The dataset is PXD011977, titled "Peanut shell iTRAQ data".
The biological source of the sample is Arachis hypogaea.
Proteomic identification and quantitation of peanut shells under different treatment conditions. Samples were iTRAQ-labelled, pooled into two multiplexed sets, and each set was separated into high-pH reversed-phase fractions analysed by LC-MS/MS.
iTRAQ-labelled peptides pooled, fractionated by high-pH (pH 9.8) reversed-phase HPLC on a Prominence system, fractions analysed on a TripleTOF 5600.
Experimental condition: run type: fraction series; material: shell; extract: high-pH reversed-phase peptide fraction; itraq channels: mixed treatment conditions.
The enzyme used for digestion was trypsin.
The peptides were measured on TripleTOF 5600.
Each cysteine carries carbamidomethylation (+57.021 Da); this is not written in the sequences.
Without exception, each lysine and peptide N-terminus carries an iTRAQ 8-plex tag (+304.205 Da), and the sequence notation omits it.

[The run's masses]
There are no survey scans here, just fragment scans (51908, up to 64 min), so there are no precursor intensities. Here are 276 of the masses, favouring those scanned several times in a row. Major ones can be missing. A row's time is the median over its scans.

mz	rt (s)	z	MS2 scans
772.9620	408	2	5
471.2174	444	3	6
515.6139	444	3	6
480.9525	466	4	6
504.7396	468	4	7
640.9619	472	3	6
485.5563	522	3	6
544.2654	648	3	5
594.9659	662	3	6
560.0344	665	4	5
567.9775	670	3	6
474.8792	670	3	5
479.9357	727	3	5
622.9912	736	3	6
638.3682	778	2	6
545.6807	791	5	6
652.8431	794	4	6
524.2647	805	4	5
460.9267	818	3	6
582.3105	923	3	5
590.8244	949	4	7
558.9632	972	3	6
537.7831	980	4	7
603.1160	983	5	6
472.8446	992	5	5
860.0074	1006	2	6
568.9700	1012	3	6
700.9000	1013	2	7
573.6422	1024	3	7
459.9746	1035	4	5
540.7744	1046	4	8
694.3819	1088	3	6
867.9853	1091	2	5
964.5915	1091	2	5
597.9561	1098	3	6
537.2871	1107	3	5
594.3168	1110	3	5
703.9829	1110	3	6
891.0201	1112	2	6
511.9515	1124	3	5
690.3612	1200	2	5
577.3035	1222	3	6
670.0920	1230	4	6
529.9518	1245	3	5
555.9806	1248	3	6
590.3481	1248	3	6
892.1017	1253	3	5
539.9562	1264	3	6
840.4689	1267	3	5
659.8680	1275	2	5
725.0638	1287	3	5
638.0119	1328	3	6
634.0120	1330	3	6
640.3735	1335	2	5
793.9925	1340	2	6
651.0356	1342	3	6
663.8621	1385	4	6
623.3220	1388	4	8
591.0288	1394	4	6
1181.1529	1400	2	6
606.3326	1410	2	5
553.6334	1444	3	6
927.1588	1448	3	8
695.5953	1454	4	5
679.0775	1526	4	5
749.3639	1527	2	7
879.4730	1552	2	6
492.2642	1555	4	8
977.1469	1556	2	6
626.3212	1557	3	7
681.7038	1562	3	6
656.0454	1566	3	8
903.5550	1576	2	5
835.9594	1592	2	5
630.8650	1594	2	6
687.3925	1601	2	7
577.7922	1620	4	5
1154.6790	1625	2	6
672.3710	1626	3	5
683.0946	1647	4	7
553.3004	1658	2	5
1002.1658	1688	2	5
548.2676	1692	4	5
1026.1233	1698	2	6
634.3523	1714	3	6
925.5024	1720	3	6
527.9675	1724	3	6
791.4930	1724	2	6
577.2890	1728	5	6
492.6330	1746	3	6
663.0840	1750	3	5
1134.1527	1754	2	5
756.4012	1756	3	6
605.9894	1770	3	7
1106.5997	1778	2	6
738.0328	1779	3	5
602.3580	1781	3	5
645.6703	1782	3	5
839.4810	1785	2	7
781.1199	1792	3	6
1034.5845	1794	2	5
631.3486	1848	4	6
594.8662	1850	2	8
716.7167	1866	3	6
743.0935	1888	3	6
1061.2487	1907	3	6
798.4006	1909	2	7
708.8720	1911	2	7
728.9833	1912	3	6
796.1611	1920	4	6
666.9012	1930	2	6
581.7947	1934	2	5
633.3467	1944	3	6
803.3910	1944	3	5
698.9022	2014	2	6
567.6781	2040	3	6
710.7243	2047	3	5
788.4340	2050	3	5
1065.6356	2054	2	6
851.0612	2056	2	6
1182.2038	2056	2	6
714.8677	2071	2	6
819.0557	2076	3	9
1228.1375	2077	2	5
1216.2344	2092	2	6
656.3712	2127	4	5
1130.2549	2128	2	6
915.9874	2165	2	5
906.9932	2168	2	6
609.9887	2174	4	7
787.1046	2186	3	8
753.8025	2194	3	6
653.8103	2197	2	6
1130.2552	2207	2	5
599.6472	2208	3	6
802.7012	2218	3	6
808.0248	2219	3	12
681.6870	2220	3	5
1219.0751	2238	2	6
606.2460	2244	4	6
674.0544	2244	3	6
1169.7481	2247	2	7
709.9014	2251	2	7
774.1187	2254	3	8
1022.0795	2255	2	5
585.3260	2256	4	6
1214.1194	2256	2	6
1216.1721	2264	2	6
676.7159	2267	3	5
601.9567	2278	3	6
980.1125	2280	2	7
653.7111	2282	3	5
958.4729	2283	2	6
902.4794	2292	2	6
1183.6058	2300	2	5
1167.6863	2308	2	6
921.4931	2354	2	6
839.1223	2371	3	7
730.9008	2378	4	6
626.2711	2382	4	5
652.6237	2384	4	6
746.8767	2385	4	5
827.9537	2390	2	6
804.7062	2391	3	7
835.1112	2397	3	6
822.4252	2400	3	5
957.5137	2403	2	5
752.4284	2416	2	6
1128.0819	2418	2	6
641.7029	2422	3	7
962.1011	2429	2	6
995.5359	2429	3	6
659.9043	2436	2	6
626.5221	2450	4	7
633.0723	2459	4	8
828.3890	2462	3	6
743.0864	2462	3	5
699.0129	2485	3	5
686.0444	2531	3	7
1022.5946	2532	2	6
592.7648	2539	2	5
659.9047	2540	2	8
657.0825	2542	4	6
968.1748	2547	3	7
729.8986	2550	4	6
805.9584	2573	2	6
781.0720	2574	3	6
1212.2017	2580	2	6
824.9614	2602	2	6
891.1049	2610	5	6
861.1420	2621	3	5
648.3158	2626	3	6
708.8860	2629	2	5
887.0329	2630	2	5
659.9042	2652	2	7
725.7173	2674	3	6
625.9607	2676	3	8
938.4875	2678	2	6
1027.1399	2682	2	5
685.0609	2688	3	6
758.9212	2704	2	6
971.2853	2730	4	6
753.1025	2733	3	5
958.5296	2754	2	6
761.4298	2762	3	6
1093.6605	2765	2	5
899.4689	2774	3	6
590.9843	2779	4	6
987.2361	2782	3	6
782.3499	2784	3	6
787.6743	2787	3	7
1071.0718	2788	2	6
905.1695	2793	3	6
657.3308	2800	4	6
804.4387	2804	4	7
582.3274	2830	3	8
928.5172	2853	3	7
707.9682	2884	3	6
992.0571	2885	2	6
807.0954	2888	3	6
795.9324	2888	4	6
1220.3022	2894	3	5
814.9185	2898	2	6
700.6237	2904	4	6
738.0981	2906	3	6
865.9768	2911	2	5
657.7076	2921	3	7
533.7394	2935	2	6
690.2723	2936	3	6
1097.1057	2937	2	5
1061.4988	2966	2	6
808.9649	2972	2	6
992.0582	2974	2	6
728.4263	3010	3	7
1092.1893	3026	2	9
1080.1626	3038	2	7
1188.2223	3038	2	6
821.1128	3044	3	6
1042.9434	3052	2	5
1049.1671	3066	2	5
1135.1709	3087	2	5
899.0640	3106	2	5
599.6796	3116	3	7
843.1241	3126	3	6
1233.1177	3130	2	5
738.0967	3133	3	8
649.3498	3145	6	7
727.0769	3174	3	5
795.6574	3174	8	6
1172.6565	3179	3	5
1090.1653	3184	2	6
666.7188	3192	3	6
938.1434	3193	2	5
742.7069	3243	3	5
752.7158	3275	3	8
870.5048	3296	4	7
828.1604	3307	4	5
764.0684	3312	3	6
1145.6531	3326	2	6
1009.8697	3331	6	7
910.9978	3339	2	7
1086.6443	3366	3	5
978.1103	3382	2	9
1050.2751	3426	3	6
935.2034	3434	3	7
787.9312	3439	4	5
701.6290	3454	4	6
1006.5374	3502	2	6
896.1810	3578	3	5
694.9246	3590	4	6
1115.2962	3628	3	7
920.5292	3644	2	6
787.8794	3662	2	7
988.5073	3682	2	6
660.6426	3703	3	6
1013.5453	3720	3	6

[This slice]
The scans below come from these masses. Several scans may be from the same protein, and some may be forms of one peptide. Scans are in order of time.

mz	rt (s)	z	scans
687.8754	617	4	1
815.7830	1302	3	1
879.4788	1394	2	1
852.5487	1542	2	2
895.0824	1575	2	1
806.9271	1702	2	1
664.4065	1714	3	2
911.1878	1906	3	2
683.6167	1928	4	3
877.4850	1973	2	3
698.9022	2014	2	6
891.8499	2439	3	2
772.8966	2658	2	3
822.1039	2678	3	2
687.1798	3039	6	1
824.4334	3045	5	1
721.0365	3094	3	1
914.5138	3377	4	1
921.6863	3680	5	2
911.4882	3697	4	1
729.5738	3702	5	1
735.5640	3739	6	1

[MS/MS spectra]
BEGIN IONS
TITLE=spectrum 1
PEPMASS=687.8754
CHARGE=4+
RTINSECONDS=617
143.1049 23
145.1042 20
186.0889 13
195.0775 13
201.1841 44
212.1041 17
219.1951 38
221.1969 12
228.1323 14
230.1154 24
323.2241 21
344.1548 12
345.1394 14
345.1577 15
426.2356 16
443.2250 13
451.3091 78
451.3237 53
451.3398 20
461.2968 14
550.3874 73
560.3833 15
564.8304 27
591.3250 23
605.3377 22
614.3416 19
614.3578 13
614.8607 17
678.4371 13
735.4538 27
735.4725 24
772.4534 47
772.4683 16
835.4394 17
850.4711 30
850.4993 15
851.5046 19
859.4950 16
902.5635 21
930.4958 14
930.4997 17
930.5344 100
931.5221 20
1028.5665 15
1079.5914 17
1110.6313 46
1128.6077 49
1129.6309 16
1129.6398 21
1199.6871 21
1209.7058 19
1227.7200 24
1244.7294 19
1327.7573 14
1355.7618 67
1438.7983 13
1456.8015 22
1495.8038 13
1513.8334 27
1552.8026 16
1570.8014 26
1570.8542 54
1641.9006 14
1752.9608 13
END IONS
Putative peptide: RVPDSAPTVQTGGVTQDGQVK
Est. probability: 99%
Annotated peaks:
m/z 930.5344: b6
m/z 550.3874: y2
m/z 1355.7618: b10
m/z 1570.8542: b13
m/z 451.3237: y1
m/z 1110.6313: b8-H2O
m/z 564.8304: b8++
m/z 1513.8334: b12
m/z 230.1154: QT internal
m/z 735.4725: y4
m/z 1227.7200: b9
m/z 1456.8015: b11
m/z 605.3377: b9-H2O++
m/z 1209.7058: b9-H2O
m/z 212.1041: QT-H2O internal
m/z 614.8607: b9++ isotope
m/z 1079.5914: y7
m/z 772.4683: b4
m/z 859.4950: b5
m/z 426.2356: PTVQ internal
m/z 560.3833: b2
m/z 850.4993: y5
m/z 345.1394: TQD internal
m/z 186.0889: GQ internal
m/z 1495.8038: b12-H2O
m/z 614.3578: b9++
m/z 1438.7983: b11-H2O
m/z 678.4371: y3
m/z 1752.9608: b15-H2O
m/z 344.1548: QTGG internal

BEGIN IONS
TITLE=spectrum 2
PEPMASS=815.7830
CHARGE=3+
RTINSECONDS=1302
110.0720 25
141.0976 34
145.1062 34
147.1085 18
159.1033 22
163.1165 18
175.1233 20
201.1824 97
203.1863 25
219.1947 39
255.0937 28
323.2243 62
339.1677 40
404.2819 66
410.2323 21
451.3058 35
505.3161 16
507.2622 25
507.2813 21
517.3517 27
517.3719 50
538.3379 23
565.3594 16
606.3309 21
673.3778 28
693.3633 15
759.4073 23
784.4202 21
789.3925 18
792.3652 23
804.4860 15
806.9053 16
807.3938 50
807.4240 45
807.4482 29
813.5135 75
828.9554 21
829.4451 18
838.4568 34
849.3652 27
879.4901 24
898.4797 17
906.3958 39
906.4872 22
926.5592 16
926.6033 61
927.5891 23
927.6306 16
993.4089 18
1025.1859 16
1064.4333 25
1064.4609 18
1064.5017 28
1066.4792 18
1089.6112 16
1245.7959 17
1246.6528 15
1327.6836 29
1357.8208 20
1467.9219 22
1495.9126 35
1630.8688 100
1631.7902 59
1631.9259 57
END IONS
Putative peptide: VLPQALPTASVASGGSGSTGGGNR
Est. probability: 90%
Annotated peaks:
m/z 813.5135: b5
m/z 404.2819: b1
m/z 926.6033: b6
m/z 517.3719: b2
m/z 906.3958: y11
m/z 849.3652: y10
m/z 792.3652: y9
m/z 1064.4609: y13

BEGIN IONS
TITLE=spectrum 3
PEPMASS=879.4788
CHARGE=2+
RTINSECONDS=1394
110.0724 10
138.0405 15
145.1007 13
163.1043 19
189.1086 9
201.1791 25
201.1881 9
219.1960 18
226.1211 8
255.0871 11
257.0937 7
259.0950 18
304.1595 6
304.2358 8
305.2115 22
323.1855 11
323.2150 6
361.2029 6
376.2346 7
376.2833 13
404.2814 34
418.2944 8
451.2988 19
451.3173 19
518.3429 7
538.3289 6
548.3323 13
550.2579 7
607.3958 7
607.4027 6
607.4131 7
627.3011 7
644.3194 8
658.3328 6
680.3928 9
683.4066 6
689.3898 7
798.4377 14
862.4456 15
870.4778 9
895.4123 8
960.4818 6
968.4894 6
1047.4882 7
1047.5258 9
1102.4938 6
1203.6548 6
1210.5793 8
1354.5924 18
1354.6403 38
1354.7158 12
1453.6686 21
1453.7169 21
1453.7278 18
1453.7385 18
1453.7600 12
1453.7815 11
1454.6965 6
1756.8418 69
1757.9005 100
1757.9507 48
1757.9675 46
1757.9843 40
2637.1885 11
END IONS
Putative peptide: VGSYSPSTNSLWR
Est. probability: 90%
Annotated peaks:
m/z 1354.6403: y12
m/z 404.2814: b1
m/z 305.2115: tag ion
m/z 798.4377: b5
m/z 548.3323: b3
m/z 376.2833: a1
m/z 1047.5258: y9
m/z 1210.5793: y10
m/z 960.4818: y8
m/z 361.2029: y2
m/z 658.3328: y5-NH3

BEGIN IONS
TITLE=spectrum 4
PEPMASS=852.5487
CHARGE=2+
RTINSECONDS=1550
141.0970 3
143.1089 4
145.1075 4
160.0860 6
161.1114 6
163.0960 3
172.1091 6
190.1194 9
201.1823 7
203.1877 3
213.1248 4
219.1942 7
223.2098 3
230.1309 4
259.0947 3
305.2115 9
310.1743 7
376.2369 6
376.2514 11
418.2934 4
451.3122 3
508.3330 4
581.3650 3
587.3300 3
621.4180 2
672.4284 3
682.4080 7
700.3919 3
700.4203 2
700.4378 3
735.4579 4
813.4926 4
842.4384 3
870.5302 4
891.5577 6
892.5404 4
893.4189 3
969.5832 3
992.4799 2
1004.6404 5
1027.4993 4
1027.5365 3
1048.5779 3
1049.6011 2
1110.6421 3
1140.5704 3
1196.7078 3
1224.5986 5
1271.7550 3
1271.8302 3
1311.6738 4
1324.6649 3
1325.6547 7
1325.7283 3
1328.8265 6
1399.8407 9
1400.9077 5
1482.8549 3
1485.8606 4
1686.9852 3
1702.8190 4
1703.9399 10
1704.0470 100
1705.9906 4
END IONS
Putative peptide: AGPGILGVNLGK
Est. probability: 99%
Annotated peaks:
m/z 1704.0470: p
m/z 376.2514: b1
m/z 305.2115: tag ion
m/z 682.4080: b5-H2O
m/z 1328.8265: y11
m/z 891.5577: y6
m/z 1004.6404: y7
m/z 508.3330: y2
m/z 870.5302: b7
m/z 735.4579: y4
m/z 451.3122: y1
m/z 672.4284: a5
m/z 700.4378: b5
m/z 1196.7078: b10
m/z 969.5832: b8
m/z 621.4180: y3

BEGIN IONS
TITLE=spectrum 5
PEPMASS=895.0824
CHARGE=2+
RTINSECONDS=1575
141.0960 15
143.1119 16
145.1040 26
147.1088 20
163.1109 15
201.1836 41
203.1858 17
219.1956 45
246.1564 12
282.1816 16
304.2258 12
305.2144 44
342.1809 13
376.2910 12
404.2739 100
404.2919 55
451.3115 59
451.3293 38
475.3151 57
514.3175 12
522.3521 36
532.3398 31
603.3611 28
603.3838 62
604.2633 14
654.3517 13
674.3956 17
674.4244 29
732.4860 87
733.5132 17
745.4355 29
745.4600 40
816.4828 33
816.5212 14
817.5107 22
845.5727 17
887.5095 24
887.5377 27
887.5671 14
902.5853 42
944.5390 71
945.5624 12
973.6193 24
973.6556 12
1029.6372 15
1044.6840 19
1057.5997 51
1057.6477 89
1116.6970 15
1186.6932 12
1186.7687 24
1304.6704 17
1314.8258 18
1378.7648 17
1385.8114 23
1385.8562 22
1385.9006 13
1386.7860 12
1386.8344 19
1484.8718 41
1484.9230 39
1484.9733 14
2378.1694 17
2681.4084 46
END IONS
Putative peptide: VAGAAAAAGLPLAK
Est. probability: 99%
Annotated peaks:
m/z 404.2739: b1
m/z 1057.6477: b10
m/z 732.4860: y4
m/z 944.5390: b9
m/z 603.3838: b4
m/z 451.3115: y1
m/z 475.3151: b2
m/z 305.2144: tag ion
m/z 902.5853: y6
m/z 745.4600: b6
m/z 522.3521: y2
m/z 816.4828: b7
m/z 532.3398: b3
m/z 674.4244: b5
m/z 887.5377: b8
m/z 973.6193: y7
m/z 1186.7687: y10
m/z 1385.8562: y13
m/z 1044.6840: y8
m/z 1314.8258: y12
m/z 845.5727: y5
m/z 282.1816: PLA internal
m/z 1029.6372: a10
m/z 376.2910: a1
m/z 514.3175: y8-NH3++

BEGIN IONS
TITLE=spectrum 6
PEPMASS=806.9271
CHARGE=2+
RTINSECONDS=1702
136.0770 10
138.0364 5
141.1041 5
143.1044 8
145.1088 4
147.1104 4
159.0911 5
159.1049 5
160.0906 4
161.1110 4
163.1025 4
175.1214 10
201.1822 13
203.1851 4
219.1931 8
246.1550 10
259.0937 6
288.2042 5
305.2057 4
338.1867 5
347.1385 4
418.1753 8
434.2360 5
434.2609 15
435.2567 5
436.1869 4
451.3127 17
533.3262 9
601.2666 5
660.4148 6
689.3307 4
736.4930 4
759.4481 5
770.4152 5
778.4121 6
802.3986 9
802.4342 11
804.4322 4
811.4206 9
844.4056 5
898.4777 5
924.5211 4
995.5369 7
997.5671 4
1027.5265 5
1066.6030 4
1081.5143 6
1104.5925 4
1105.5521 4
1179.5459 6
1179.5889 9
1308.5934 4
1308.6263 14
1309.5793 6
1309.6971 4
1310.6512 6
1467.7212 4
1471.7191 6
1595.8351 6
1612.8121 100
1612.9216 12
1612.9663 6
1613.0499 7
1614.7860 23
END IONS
Putative peptide: EVYDIAWGEAR
Est. probability: 99%
Annotated peaks:
m/z 434.2609: b1
m/z 802.4342: y7
m/z 246.1550: y2
m/z 136.0770: Imm-Y
m/z 175.1214: y1
m/z 1179.5889: y10
m/z 533.3262: b2
m/z 811.4206: b4
m/z 995.5369: b6
m/z 159.0911: Imm-W
m/z 601.2666: y5-NH3
m/z 689.3307: y6
m/z 924.5211: b5

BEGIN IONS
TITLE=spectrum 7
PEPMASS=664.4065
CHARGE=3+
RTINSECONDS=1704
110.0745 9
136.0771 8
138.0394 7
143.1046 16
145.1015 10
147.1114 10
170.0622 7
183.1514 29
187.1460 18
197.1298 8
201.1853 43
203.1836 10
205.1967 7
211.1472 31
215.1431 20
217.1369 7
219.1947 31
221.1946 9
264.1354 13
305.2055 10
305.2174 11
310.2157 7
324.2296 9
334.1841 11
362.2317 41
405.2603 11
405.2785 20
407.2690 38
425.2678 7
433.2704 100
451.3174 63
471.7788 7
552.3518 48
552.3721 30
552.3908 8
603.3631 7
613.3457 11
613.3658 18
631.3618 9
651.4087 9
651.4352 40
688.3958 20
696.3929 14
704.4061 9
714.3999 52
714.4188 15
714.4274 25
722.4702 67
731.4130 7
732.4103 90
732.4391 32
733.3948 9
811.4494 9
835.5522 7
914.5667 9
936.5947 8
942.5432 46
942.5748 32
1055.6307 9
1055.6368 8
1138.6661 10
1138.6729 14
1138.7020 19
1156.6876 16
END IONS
Putative peptide: GAPTTPLITIAVTK
Est. probability: 99%
Annotated peaks:
m/z 433.2704: b2
m/z 732.4103: b5
m/z 722.4702: y4
m/z 451.3174: y1
m/z 714.3999: b5-H2O
m/z 942.5432: b7
m/z 362.2317: b1
m/z 651.4352: y3
m/z 552.3721: y2
m/z 405.2785: a2
m/z 613.3658: b4-H2O
m/z 1156.6876: b9
m/z 1138.6729: b9-H2O
m/z 811.4494: b6-H2O
m/z 631.3618: b4
m/z 324.2296: PLI internal
m/z 1055.6368: b8
m/z 936.5947: y6
m/z 835.5522: y5

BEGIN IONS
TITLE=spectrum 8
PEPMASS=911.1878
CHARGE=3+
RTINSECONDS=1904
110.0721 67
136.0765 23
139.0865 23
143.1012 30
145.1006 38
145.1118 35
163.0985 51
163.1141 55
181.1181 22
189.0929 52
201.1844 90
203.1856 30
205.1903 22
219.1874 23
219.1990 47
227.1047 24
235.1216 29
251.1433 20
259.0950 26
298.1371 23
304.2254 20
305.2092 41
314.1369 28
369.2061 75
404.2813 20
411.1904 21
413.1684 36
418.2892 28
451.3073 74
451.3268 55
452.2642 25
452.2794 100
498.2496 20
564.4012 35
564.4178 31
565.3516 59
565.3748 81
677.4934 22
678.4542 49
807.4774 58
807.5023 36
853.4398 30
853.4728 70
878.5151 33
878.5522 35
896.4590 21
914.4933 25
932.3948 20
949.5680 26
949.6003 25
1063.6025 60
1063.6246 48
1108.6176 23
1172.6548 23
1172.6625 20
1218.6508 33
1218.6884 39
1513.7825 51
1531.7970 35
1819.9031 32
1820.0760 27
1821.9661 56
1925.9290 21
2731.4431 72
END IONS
Putative peptide: FIIEAANHPTDPEADEILK
Est. probability: 99%
Annotated peaks:
m/z 452.2794: b1
m/z 565.3748: b2
m/z 110.0721: Imm-H
m/z 1063.6025: b7
m/z 451.3268: y1
m/z 1513.7825: b11
m/z 678.4542: b3
m/z 1218.6884: y8
m/z 413.1684: DPEA internal
m/z 807.5023: b4
m/z 564.4012: y2
m/z 1531.7970: y11
m/z 878.5151: b5
m/z 314.1369: PTD internal
m/z 949.5680: b6
m/z 298.1371: PEA internal
m/z 677.4934: y3
m/z 411.1904: PTDP internal
m/z 1925.9290: b15

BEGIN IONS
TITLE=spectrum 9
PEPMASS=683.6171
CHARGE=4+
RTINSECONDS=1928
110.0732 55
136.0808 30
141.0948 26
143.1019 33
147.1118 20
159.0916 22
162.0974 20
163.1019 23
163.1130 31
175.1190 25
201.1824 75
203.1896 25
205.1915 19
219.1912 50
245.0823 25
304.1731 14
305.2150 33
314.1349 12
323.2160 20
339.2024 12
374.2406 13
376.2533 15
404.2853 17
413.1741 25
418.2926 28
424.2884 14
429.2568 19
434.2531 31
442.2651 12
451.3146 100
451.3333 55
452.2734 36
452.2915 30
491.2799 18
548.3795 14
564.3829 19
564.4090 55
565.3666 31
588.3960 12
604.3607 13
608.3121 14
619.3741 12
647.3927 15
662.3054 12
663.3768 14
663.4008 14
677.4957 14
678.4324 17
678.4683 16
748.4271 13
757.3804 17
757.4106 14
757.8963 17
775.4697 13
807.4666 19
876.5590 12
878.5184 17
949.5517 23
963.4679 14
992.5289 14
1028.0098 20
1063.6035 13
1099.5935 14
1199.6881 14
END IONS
The same neutral mass as scan 8, in a different charge state and at about the same time. Recurring here: scan 8's b1, b2, b5, b6, b7, y2 and y3.
Putative peptide: FIIEAANHPTDPEADEILK
Est. probability: 99%
Annotated peaks:
m/z 451.3146: y1
m/z 110.0732: Imm-H
m/z 564.4090: y2
m/z 452.2734: b1
m/z 565.3666: b2
m/z 949.5517: b6
m/z 1028.0098: b16++
m/z 678.4324: b3
m/z 757.8963: y11-NH3++
m/z 878.5184: b5
m/z 963.4679: b15++
m/z 757.4106: b11++
m/z 424.2884: a1
m/z 677.4957: y3
m/z 1063.6035: b7
m/z 314.1349: PTD internal

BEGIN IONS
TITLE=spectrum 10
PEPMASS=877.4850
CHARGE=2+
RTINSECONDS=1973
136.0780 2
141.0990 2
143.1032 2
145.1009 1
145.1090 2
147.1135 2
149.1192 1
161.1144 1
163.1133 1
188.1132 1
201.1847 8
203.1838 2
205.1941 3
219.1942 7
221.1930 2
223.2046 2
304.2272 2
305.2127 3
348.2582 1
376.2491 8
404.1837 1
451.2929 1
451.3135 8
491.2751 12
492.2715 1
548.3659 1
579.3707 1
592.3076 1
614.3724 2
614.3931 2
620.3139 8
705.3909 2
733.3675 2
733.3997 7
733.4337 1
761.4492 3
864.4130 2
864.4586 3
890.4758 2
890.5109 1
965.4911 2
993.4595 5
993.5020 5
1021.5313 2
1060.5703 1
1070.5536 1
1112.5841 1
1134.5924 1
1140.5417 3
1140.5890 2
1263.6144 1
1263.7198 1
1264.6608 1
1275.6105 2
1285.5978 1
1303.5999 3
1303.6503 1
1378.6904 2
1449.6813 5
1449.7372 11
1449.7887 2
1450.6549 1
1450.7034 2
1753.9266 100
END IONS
Putative peptide: ADELMEFYK
Est. probability: 99%
Annotated peaks:
m/z 1753.9266: p
m/z 491.2751: b2
m/z 376.2491: b1
m/z 451.3135: y1
m/z 620.3139: b3
m/z 733.3997: b4
m/z 993.5020: b6
m/z 761.4492: y3
m/z 305.2127: tag ion
m/z 1140.5417: b7
m/z 864.4586: b5
m/z 1303.5999: b8
m/z 136.0780: Imm-Y
m/z 890.4758: y4
m/z 1378.6904: y8
m/z 614.3724: y2
m/z 1021.5313: y5
m/z 1275.6105: a8
m/z 965.4911: a6
m/z 348.2582: a1
m/z 1285.5978: b8-H2O

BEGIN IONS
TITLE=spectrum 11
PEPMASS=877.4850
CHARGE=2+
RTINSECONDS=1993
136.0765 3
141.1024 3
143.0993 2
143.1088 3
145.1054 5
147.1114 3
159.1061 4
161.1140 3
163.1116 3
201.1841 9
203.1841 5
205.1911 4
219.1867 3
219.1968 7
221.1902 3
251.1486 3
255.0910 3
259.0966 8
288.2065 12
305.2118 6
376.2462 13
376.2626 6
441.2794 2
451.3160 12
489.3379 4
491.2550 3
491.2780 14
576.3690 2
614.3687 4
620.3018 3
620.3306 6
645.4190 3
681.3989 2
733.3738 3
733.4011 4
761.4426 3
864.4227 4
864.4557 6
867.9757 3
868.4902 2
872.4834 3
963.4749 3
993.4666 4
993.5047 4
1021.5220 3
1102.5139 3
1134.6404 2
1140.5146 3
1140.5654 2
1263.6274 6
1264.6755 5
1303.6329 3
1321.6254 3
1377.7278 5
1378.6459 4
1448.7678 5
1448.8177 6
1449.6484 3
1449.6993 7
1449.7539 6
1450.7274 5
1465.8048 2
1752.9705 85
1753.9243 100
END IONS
The same precursor as scan 10 and at about the same time. The peaks in common include scan 10's b2, b4, b5, b6, b7, y1, y3 and y5.
Putative peptide: ADELMEFYK
Est. probability: 99%
Annotated peaks:
m/z 1753.9243: p
m/z 491.2780: b2
m/z 376.2462: b1
m/z 451.3160: y1
m/z 620.3306: b3
m/z 305.2118: tag ion
m/z 864.4557: b5
m/z 733.4011: b4
m/z 993.5047: b6
m/z 761.4426: y3
m/z 136.0765: Imm-Y
m/z 1021.5220: y5
m/z 872.4834: y4-H2O
m/z 1303.6329: b8
m/z 1140.5654: b7

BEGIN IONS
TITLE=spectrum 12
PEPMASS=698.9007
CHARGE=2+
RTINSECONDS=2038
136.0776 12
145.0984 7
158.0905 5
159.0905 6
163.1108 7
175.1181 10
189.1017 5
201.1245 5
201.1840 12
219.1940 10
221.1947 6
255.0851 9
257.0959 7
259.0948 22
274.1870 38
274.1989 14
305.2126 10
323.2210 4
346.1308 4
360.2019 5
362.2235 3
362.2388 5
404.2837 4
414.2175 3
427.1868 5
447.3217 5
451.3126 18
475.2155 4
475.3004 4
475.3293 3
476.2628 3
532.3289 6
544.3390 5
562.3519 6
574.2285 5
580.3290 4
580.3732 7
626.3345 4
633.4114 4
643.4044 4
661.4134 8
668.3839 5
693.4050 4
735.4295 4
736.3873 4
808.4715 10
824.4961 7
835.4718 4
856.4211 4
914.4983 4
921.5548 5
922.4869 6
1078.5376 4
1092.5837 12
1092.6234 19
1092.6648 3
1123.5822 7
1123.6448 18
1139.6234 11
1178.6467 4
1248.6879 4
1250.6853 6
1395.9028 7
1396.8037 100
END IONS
Putative peptide: GLSVFISDVR
Est. probability: 99%
Annotated peaks:
m/z 1396.8037: p
m/z 274.1870: y2
m/z 1123.6448: b8
m/z 305.2126: tag ion
m/z 175.1181: y1
m/z 808.4715: b5
m/z 661.4134: b4
m/z 562.3519: b3
m/z 922.4869: y8
m/z 158.0905: y1-NH3
m/z 921.5548: b6
m/z 362.2388: b1
m/z 544.3390: b3-H2O
m/z 447.3217: a2
m/z 835.4718: y7
m/z 643.4044: b4-H2O
m/z 736.3873: y6

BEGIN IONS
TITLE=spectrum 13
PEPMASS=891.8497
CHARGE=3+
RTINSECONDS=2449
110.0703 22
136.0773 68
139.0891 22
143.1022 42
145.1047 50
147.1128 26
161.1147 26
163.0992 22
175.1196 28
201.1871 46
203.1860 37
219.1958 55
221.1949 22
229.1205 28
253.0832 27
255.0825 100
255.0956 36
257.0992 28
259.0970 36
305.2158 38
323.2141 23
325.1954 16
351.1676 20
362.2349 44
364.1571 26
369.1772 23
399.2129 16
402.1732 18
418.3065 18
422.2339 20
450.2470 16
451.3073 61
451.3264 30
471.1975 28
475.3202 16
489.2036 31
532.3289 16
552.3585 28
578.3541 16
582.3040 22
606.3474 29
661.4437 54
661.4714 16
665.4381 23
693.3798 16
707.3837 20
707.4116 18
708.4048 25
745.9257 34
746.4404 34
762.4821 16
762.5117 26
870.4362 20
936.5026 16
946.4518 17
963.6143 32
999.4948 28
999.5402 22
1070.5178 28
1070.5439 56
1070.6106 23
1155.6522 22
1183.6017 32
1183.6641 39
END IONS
Putative peptide: GPFTYEALPPSSVNFTPLK
Est. probability: 99%
Annotated peaks:
m/z 136.0773: Imm-Y
m/z 1070.5439: b7
m/z 661.4437: y3
m/z 362.2349: b1
m/z 745.9257: y11++
m/z 451.3264: y1
m/z 606.3474: b3
m/z 999.4948: b6
m/z 762.5117: y4
m/z 369.1772: PPSS internal
m/z 707.4116: b4
m/z 578.3541: a3

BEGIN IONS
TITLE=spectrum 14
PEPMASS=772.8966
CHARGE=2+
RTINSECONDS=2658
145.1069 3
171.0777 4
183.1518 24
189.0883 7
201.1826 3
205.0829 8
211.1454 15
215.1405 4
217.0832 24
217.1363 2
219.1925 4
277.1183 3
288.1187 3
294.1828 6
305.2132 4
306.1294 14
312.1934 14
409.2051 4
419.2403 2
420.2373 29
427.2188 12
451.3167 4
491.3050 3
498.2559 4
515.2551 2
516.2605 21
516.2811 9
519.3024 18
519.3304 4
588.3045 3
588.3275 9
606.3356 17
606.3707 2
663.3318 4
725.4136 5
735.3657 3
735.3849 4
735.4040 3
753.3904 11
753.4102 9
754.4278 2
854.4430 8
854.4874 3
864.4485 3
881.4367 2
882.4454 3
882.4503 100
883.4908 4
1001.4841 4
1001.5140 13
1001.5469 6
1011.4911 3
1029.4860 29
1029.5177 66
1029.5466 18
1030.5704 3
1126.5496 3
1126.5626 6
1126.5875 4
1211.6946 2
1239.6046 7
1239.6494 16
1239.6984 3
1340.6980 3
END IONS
Putative peptide: DVSFEFPITDA
Est. probability: 99%
Annotated peaks:
m/z 882.4503: b5
m/z 1029.5177: b6
m/z 420.2373: b1
m/z 217.0832: TD internal
m/z 516.2605: y5
m/z 519.3024: b2
m/z 606.3356: b3
m/z 1239.6494: b8
m/z 211.1454: PI internal
m/z 306.1294: y3
m/z 1001.5140: a6
m/z 427.2188: PITD internal
m/z 753.4102: b4
m/z 588.3275: b3-H2O
m/z 205.0829: y2
m/z 1126.5626: b7
m/z 725.4136: a4
m/z 663.3318: y6
m/z 498.2559: y5-H2O
m/z 305.2132: tag ion
m/z 735.4040: b4-H2O
m/z 277.1183: FE internal
m/z 1011.4911: b6-H2O
m/z 864.4485: b5-H2O
m/z 288.1187: y3-H2O
m/z 1340.6980: b9
m/z 491.3050: a2

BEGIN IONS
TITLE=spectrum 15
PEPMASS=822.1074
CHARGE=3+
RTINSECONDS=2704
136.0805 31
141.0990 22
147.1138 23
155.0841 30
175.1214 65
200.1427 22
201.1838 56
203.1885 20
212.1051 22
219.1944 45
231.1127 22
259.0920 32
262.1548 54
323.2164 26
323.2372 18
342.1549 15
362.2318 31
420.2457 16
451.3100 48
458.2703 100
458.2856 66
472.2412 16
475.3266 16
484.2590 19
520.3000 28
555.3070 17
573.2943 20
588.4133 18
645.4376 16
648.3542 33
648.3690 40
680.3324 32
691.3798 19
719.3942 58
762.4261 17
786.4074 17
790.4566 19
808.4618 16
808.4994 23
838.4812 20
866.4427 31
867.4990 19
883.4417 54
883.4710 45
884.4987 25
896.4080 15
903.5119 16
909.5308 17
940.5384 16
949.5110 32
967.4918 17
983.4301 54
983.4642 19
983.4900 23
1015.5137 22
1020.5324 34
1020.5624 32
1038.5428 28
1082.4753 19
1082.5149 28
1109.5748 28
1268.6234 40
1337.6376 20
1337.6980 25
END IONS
Putative peptide: SQQAFTAALDLMPGGVN[+0.9840]SPVR
Est. probability: 99%
Annotated peaks:
m/z 458.2703: y4
m/z 175.1214: y1
m/z 719.3942: b4
m/z 883.4710: y9
m/z 648.3690: b3
m/z 1020.5324: b7-H2O
m/z 949.5110: b6-H2O
m/z 866.4427: y9-NH3
m/z 1109.5748: b8
m/z 1038.5428: b7
m/z 520.3000: b2
m/z 1337.6980: b10
m/z 573.2943: y5
m/z 786.4074: y8

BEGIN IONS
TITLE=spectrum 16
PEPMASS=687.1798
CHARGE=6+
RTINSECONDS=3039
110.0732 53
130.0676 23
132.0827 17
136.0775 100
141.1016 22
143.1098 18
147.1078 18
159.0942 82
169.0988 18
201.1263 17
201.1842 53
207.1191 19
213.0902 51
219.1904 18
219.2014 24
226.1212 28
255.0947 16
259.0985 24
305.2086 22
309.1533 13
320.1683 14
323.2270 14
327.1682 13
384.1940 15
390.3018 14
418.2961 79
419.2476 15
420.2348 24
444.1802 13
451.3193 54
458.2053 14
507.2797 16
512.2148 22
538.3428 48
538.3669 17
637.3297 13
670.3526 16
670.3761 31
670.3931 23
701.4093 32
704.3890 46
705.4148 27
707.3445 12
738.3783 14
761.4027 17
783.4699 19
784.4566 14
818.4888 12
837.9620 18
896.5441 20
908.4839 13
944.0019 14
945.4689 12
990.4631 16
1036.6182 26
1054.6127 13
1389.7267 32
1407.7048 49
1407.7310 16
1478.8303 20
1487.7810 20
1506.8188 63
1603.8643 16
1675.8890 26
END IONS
Putative peptide: IHDLIGTHTDVPAPDMGTGPQTMAWILDEYSK
Est. probability: 90%
Annotated peaks:
m/z 136.0775: Imm-Y
m/z 159.0942: Imm-W
m/z 418.2961: b1
m/z 1506.8188: b11
m/z 451.3193: y1
m/z 110.0732: Imm-H
m/z 538.3428: y2
m/z 704.3890: b10++
m/z 701.4093: y3
m/z 1389.7267: b10-H2O
m/z 670.3761: b3
m/z 1036.6182: b7-H2O
m/z 305.2086: tag ion
m/z 512.2148: PAPDM internal
m/z 896.5441: b5
m/z 783.4699: b4
m/z 837.9620: b13++
m/z 1407.7310: b10
m/z 1603.8643: b12
m/z 670.3526: y8-H2O++
m/z 458.2053: PQTM internal
m/z 944.0019: b15++
m/z 390.3018: a1
m/z 1054.6127: b7
m/z 945.4689: y5

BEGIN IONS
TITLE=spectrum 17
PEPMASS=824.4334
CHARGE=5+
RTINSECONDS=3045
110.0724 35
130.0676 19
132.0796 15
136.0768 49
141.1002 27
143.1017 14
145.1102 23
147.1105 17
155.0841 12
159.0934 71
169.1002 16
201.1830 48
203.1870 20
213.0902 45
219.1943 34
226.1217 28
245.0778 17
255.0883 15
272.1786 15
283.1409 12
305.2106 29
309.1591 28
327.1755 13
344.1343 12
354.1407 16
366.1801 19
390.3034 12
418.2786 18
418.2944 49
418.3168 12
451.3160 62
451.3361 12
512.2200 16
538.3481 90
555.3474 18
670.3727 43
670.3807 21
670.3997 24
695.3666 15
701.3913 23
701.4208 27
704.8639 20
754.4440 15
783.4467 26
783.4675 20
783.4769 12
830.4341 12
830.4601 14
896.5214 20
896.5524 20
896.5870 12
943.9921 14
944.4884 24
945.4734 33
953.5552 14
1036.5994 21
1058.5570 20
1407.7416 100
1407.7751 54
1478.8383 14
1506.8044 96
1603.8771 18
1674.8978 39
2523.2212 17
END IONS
The same neutral mass as scan 16, in a different charge state and at about the same time. The peaks in common include scan 16's b10, b11, b12, b15++, y1, y2, y3 and y5.
Putative peptide: IHDLIGTHTDVPAPDMGTGPQTMAWILDEYSK
Est. probability: 99%
Annotated peaks:
m/z 1407.7416: b10
m/z 1506.8044: b11
m/z 538.3481: y2
m/z 159.0934: Imm-W
m/z 451.3160: y1
m/z 136.0768: Imm-Y
m/z 418.2944: b1
m/z 670.3727: y8-H2O++
m/z 1674.8978: b13
m/z 110.0724: Imm-H
m/z 945.4734: y5
m/z 305.2106: tag ion
m/z 701.4208: y3
m/z 944.4884: b15++ isotope
m/z 1036.5994: b7-H2O
m/z 670.3807: b3
m/z 896.5524: b5
m/z 783.4675: b4
m/z 1058.5570: y6
m/z 555.3474: b2
m/z 1603.8771: b12
m/z 245.0778: DE internal
m/z 354.1407: HTD internal
m/z 695.3666: b10-H2O++
m/z 943.9921: b15++
m/z 953.5552: b6
m/z 830.4601: y4
m/z 283.1409: GPQ internal
m/z 390.3034: a1

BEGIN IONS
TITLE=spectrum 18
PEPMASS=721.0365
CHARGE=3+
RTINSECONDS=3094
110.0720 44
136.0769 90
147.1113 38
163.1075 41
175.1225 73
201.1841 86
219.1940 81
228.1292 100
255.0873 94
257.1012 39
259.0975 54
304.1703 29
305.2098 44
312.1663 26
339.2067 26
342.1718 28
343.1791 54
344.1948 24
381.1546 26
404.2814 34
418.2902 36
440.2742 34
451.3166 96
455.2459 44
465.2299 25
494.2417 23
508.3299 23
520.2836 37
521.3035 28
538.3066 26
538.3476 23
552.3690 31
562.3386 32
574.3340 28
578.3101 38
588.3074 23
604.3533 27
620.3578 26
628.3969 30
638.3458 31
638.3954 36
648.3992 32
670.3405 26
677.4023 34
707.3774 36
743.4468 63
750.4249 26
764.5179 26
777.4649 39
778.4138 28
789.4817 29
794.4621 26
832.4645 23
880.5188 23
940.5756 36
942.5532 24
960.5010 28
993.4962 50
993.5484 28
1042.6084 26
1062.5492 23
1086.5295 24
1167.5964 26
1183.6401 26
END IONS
Putative peptide: LNSMSREASEVSDK
Est. probability: 25%
Annotated peaks:
m/z 451.3166: y1
m/z 520.2836: y7++
m/z 418.2902: b1
m/z 993.5484: b6
m/z 750.4249: b4
m/z 588.3074: b8-H2O++

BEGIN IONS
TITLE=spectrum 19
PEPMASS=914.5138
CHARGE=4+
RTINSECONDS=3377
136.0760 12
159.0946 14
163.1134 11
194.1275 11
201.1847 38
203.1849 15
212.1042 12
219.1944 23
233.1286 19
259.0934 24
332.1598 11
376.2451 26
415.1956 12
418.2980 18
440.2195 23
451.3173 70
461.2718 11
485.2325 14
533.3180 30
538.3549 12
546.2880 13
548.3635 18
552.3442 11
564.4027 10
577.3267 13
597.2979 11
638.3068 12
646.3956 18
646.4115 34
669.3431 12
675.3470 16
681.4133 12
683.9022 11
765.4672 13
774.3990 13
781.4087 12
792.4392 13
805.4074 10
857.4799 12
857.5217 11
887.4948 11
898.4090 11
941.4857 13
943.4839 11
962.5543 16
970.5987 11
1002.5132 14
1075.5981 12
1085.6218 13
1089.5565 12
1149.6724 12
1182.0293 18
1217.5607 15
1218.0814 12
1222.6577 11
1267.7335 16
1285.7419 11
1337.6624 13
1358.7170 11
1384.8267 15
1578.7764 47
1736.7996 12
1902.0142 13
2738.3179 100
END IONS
Putative peptide: IDLPNLDVTVFPYATLPPLSQDMEETK
Est. probability: 90%
Annotated peaks:
m/z 451.3173: y1
m/z 1578.7764: y11
m/z 646.4115: b3
m/z 533.3180: b2
m/z 440.2195: DLPN internal
m/z 418.2980: b1
m/z 1267.7335: b9-H2O
m/z 1085.6218: b7
m/z 941.4857: y5
m/z 792.4392: y4-H2O
m/z 681.4133: y3
m/z 136.0760: Imm-Y
m/z 332.1598: PYA internal
m/z 970.5987: b6
m/z 1285.7419: b9

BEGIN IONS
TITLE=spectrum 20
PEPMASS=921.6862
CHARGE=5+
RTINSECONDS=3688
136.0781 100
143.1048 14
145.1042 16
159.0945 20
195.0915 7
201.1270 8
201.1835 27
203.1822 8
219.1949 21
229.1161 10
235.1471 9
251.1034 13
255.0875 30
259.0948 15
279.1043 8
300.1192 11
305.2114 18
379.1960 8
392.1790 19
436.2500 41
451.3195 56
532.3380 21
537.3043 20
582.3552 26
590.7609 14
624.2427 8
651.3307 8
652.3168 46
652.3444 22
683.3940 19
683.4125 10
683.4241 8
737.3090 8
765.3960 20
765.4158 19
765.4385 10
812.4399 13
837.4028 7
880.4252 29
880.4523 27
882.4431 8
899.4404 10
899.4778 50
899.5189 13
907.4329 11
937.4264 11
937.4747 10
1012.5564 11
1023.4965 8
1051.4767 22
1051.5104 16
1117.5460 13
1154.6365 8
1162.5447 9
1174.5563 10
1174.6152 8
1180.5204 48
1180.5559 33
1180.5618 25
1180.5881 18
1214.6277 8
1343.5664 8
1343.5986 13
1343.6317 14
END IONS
Putative peptide: MTDIDGNEYIDYVGSWGPAIIGHADDQVLAALSETMK
Est. probability: 90%
Annotated peaks:
m/z 136.0781: Imm-Y
m/z 451.3195: y1
m/z 899.4778: y5
m/z 652.3168: b3
m/z 436.2500: b1
m/z 1180.5559: b8
m/z 880.4523: b5
m/z 582.3552: y2
m/z 537.3043: b2
m/z 159.0945: Imm-W
m/z 392.1790: YID internal
m/z 765.4158: b4
m/z 305.2114: tag ion
m/z 1051.5104: b7
m/z 1343.5986: b9
m/z 812.4399: y4
m/z 1012.5564: y6
m/z 937.4747: b6
m/z 229.1161: DI internal
m/z 683.4125: y3
m/z 1162.5447: b8-H2O
m/z 882.4431: y5-NH3
m/z 1154.6365: y8

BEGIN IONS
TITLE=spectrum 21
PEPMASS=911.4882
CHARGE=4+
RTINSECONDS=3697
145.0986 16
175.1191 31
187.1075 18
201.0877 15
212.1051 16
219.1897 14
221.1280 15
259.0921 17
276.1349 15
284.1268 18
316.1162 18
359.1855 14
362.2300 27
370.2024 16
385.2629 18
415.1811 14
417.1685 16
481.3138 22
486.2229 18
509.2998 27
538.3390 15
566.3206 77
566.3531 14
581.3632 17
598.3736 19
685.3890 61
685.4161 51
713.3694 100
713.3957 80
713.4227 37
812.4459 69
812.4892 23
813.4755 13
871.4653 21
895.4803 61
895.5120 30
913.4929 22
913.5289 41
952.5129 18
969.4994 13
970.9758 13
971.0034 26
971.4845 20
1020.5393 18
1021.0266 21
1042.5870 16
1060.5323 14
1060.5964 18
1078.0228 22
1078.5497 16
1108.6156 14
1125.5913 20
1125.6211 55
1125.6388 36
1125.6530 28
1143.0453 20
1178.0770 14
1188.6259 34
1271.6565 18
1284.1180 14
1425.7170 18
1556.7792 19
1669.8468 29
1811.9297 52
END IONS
Putative peptide: GFGFVTFQTAEDVEAALNAMNGVEIEGRPLR
Est. probability: 90%
Annotated peaks:
m/z 713.3957: b4
m/z 566.3206: b3
m/z 812.4459: b5
m/z 685.3890: a4
m/z 1125.6388: y10
m/z 1188.6259: b8
m/z 175.1191: y1
m/z 895.5120: b6-H2O
m/z 1669.8468: b29-NH3++
m/z 509.2998: b2
m/z 362.2300: b1
m/z 913.4929: b6
m/z 481.3138: a2
m/z 598.3736: y5
m/z 952.5129: y8-NH3
m/z 1060.5964: b7
m/z 1271.6565: b9-H2O
m/z 385.2629: y3
m/z 581.3632: y5-NH3
m/z 1042.5870: b7-H2O
m/z 538.3390: a3
m/z 1108.6156: y10-NH3
m/z 415.1811: AEDV internal

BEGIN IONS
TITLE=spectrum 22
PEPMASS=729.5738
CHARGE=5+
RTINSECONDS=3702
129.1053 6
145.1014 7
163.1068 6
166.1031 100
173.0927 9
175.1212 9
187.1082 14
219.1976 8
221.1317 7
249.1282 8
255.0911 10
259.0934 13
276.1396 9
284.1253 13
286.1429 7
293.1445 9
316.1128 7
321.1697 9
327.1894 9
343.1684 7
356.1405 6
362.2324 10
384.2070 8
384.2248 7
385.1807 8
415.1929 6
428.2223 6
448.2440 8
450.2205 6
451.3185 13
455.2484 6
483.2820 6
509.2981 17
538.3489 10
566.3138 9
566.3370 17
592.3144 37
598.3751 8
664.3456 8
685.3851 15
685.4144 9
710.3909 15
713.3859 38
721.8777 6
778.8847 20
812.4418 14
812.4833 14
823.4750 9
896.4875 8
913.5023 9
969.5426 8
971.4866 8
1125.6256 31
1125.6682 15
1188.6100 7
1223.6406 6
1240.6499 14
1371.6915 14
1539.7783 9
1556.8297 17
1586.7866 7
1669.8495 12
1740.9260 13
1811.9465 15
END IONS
Relative to scan 21, this peptide measures about 0.91 Da heavier. The peaks in common include scan 21's b3, b4, b5, b6, b8, y1, y5 and y10.
Putative peptide: GFGFVTFQTAEDVEAALNAMN[+0.9840]GVEIEGRPLR
Est. probability: 98%
Annotated peaks:
m/z 713.3859: b4
m/z 1125.6256: y10
m/z 778.8847: y14++
m/z 509.2981: b2
m/z 710.3909: y6-NH3
m/z 1811.9465: y17
m/z 1240.6499: y11
m/z 1371.6915: y12
m/z 812.4418: b5
m/z 1740.9260: y16
m/z 1669.8495: y15
m/z 362.2324: b1
m/z 175.1212: y1
m/z 566.3138: b3
m/z 913.5023: b6
m/z 1539.7783: y28++
m/z 823.4750: y7-NH3
m/z 969.5426: y8
m/z 598.3751: y5
m/z 316.1128: AED internal
m/z 343.1684: EGR internal
m/z 1586.7866: b12-H2O
m/z 1188.6100: b8
m/z 721.8777: y13++
m/z 1223.6406: y11-NH3

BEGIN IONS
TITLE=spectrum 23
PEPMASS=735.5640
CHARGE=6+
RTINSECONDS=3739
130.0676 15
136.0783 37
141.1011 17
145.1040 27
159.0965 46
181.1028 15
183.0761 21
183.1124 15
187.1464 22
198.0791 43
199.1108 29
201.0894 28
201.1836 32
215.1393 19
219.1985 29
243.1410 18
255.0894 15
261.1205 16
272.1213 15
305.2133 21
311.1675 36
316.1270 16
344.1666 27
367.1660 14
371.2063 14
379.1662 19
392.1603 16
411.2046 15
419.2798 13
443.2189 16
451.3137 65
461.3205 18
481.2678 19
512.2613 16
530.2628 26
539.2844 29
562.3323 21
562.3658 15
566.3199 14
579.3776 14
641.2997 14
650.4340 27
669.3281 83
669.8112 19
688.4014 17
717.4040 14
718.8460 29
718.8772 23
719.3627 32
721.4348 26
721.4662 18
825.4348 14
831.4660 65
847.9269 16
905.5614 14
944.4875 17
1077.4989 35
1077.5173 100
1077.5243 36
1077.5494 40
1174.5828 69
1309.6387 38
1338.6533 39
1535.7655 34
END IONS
Putative peptide: RPASN[+0.9840]MDPYVVTGLLAETTLLWEPTLEAEALAAQK
Est. probability: 75%
Annotated peaks:
m/z 669.3281: b9++
m/z 1174.5828: b8
m/z 451.3137: y1
m/z 831.4660: b5
m/z 136.0783: Imm-Y
m/z 1077.5243: b7
m/z 1535.7655: b11
m/z 530.2628: b7-H2O++
m/z 305.2133: tag ion
m/z 461.3205: b1
m/z 944.4875: b6-H2O
m/z 579.3776: y2
m/z 905.5614: y6

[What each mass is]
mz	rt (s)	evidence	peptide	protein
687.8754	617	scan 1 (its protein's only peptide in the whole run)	RVPDSAPTVQTGGVTQDGQVK	Peroxisomal membrane protein PEX14 (A0A445EPS2) (rests on one peptide)
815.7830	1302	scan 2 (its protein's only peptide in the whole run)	VLPQALPTASVASGGSGSTGGGNR	DUF1421 domain-containing protein (A0A445D3F1) (rests on one peptide)
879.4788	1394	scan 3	VGSYSPSTNSLWR	UTP--glucose-1-phosphate uridylyltransferase (A0A445BH44)
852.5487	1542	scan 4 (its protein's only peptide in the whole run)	AGPGILGVNLGK	Dihydroorotate dehydrogenase (quinone), mitochondrial (A0A444XUE9) (rests on one peptide)
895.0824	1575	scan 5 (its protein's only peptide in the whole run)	VAGAAAAAGLPLAK	3,4-dihydroxy-2-butanone kinase (A0A444Z1I5) (rests on one peptide)
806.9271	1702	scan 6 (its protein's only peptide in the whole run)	EVYDIAWGEAR	Uncharacterized protein (A0A444X4B9) (rests on one peptide)
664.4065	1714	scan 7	GAPTTPLITIAVTK	Aldehyde dehydrogenase family 7 member A1 (A0A445A1D6)
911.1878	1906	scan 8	FIIEAANHPTDPEADEILK	GDH1
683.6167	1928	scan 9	FIIEAANHPTDPEADEILK	GDH1
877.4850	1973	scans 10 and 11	ADELMEFYK	phenylalanine--tRNA ligase (A0A445EJS6)
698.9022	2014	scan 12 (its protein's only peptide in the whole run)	GLSVFISDVR	a variant or close relative of AP-2 complex subunit alpha (A0A445BW90) (rests on one peptide)
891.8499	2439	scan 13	GPFTYEALPPSSVNFTPLK	phenylalanine--tRNA ligase (A0A445EJS6)
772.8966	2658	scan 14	DVSFEFPITDA	a variant or close relative of 40S ribosomal protein S7 (A0A445E194)
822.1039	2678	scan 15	SQQAFTAALDLMPGGVN[+0.9840]SPVR	a variant or close relative of glutamate-1-semialdehyde 2,1-aminomutase (A0A445E3R9)
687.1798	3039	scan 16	IHDLIGTHTDVPAPDMGTGPQTMAWILDEYSK	GDH1
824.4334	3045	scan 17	IHDLIGTHTDVPAPDMGTGPQTMAWILDEYSK	GDH1
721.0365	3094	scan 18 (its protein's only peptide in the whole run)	LNSMSREASEVSDK (only a guess)	Uncharacterized protein (A0A444Y8E1), if the peptide is right (rests on one peptide)
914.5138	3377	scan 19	IDLPNLDVTVFPYATLPPLSQDMEETK	UTP--glucose-1-phosphate uridylyltransferase (A0A445BH44)
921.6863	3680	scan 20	MTDIDGNEYIDYVGSWGPAIIGHADDQVLAALSETMK	glutamate-1-semialdehyde 2,1-aminomutase (A0A445E3R9)
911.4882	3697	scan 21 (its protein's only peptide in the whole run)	GFGFVTFQTAEDVEAALNAMNGVEIEGRPLR	RRM domain-containing protein (A0A444X8Y8) (rests on one peptide)
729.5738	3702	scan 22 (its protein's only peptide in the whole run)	GFGFVTFQTAEDVEAALNAMN[+0.9840]GVEIEGRPLR	RRM domain-containing protein (A0A444X8Y8) (rests on one peptide)
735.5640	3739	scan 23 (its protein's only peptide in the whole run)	RPASN[+0.9840]MDPYVVTGLLAETTLLWEPTLEAEALAAQK (uncertain)	Glutamine synthetase (A0A445DJX1), if the peptide is right (rests on one peptide)

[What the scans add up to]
- Scans 3 and 19: 2 peptides of UTP--glucose-1-phosphate uridylyltransferase (Ahy_A09g042924, A0A445BH44). These scans cover residues 87-99 and 218-244 of its 697 residues.
- Scans 8, 9, 16 and 17: 2 peptides of Glutamate dehydrogenase (GDH1, A0A142F3D2). These scans cover residues 128-159 and 306-324 of its 411 residues.
- Scans 10, 11 and 13: 2 peptides of phenylalanine--tRNA ligase (Ahy_A01g000278, A0A445EJS6). These scans cover residues 172-190 and 197-205 of its 614 residues.
- Scans 15 and 20: 2 peptides of glutamate-1-semialdehyde 2,1-aminomutase (Ahy_A03g016588, A0A445E3R9) or of its close relatives.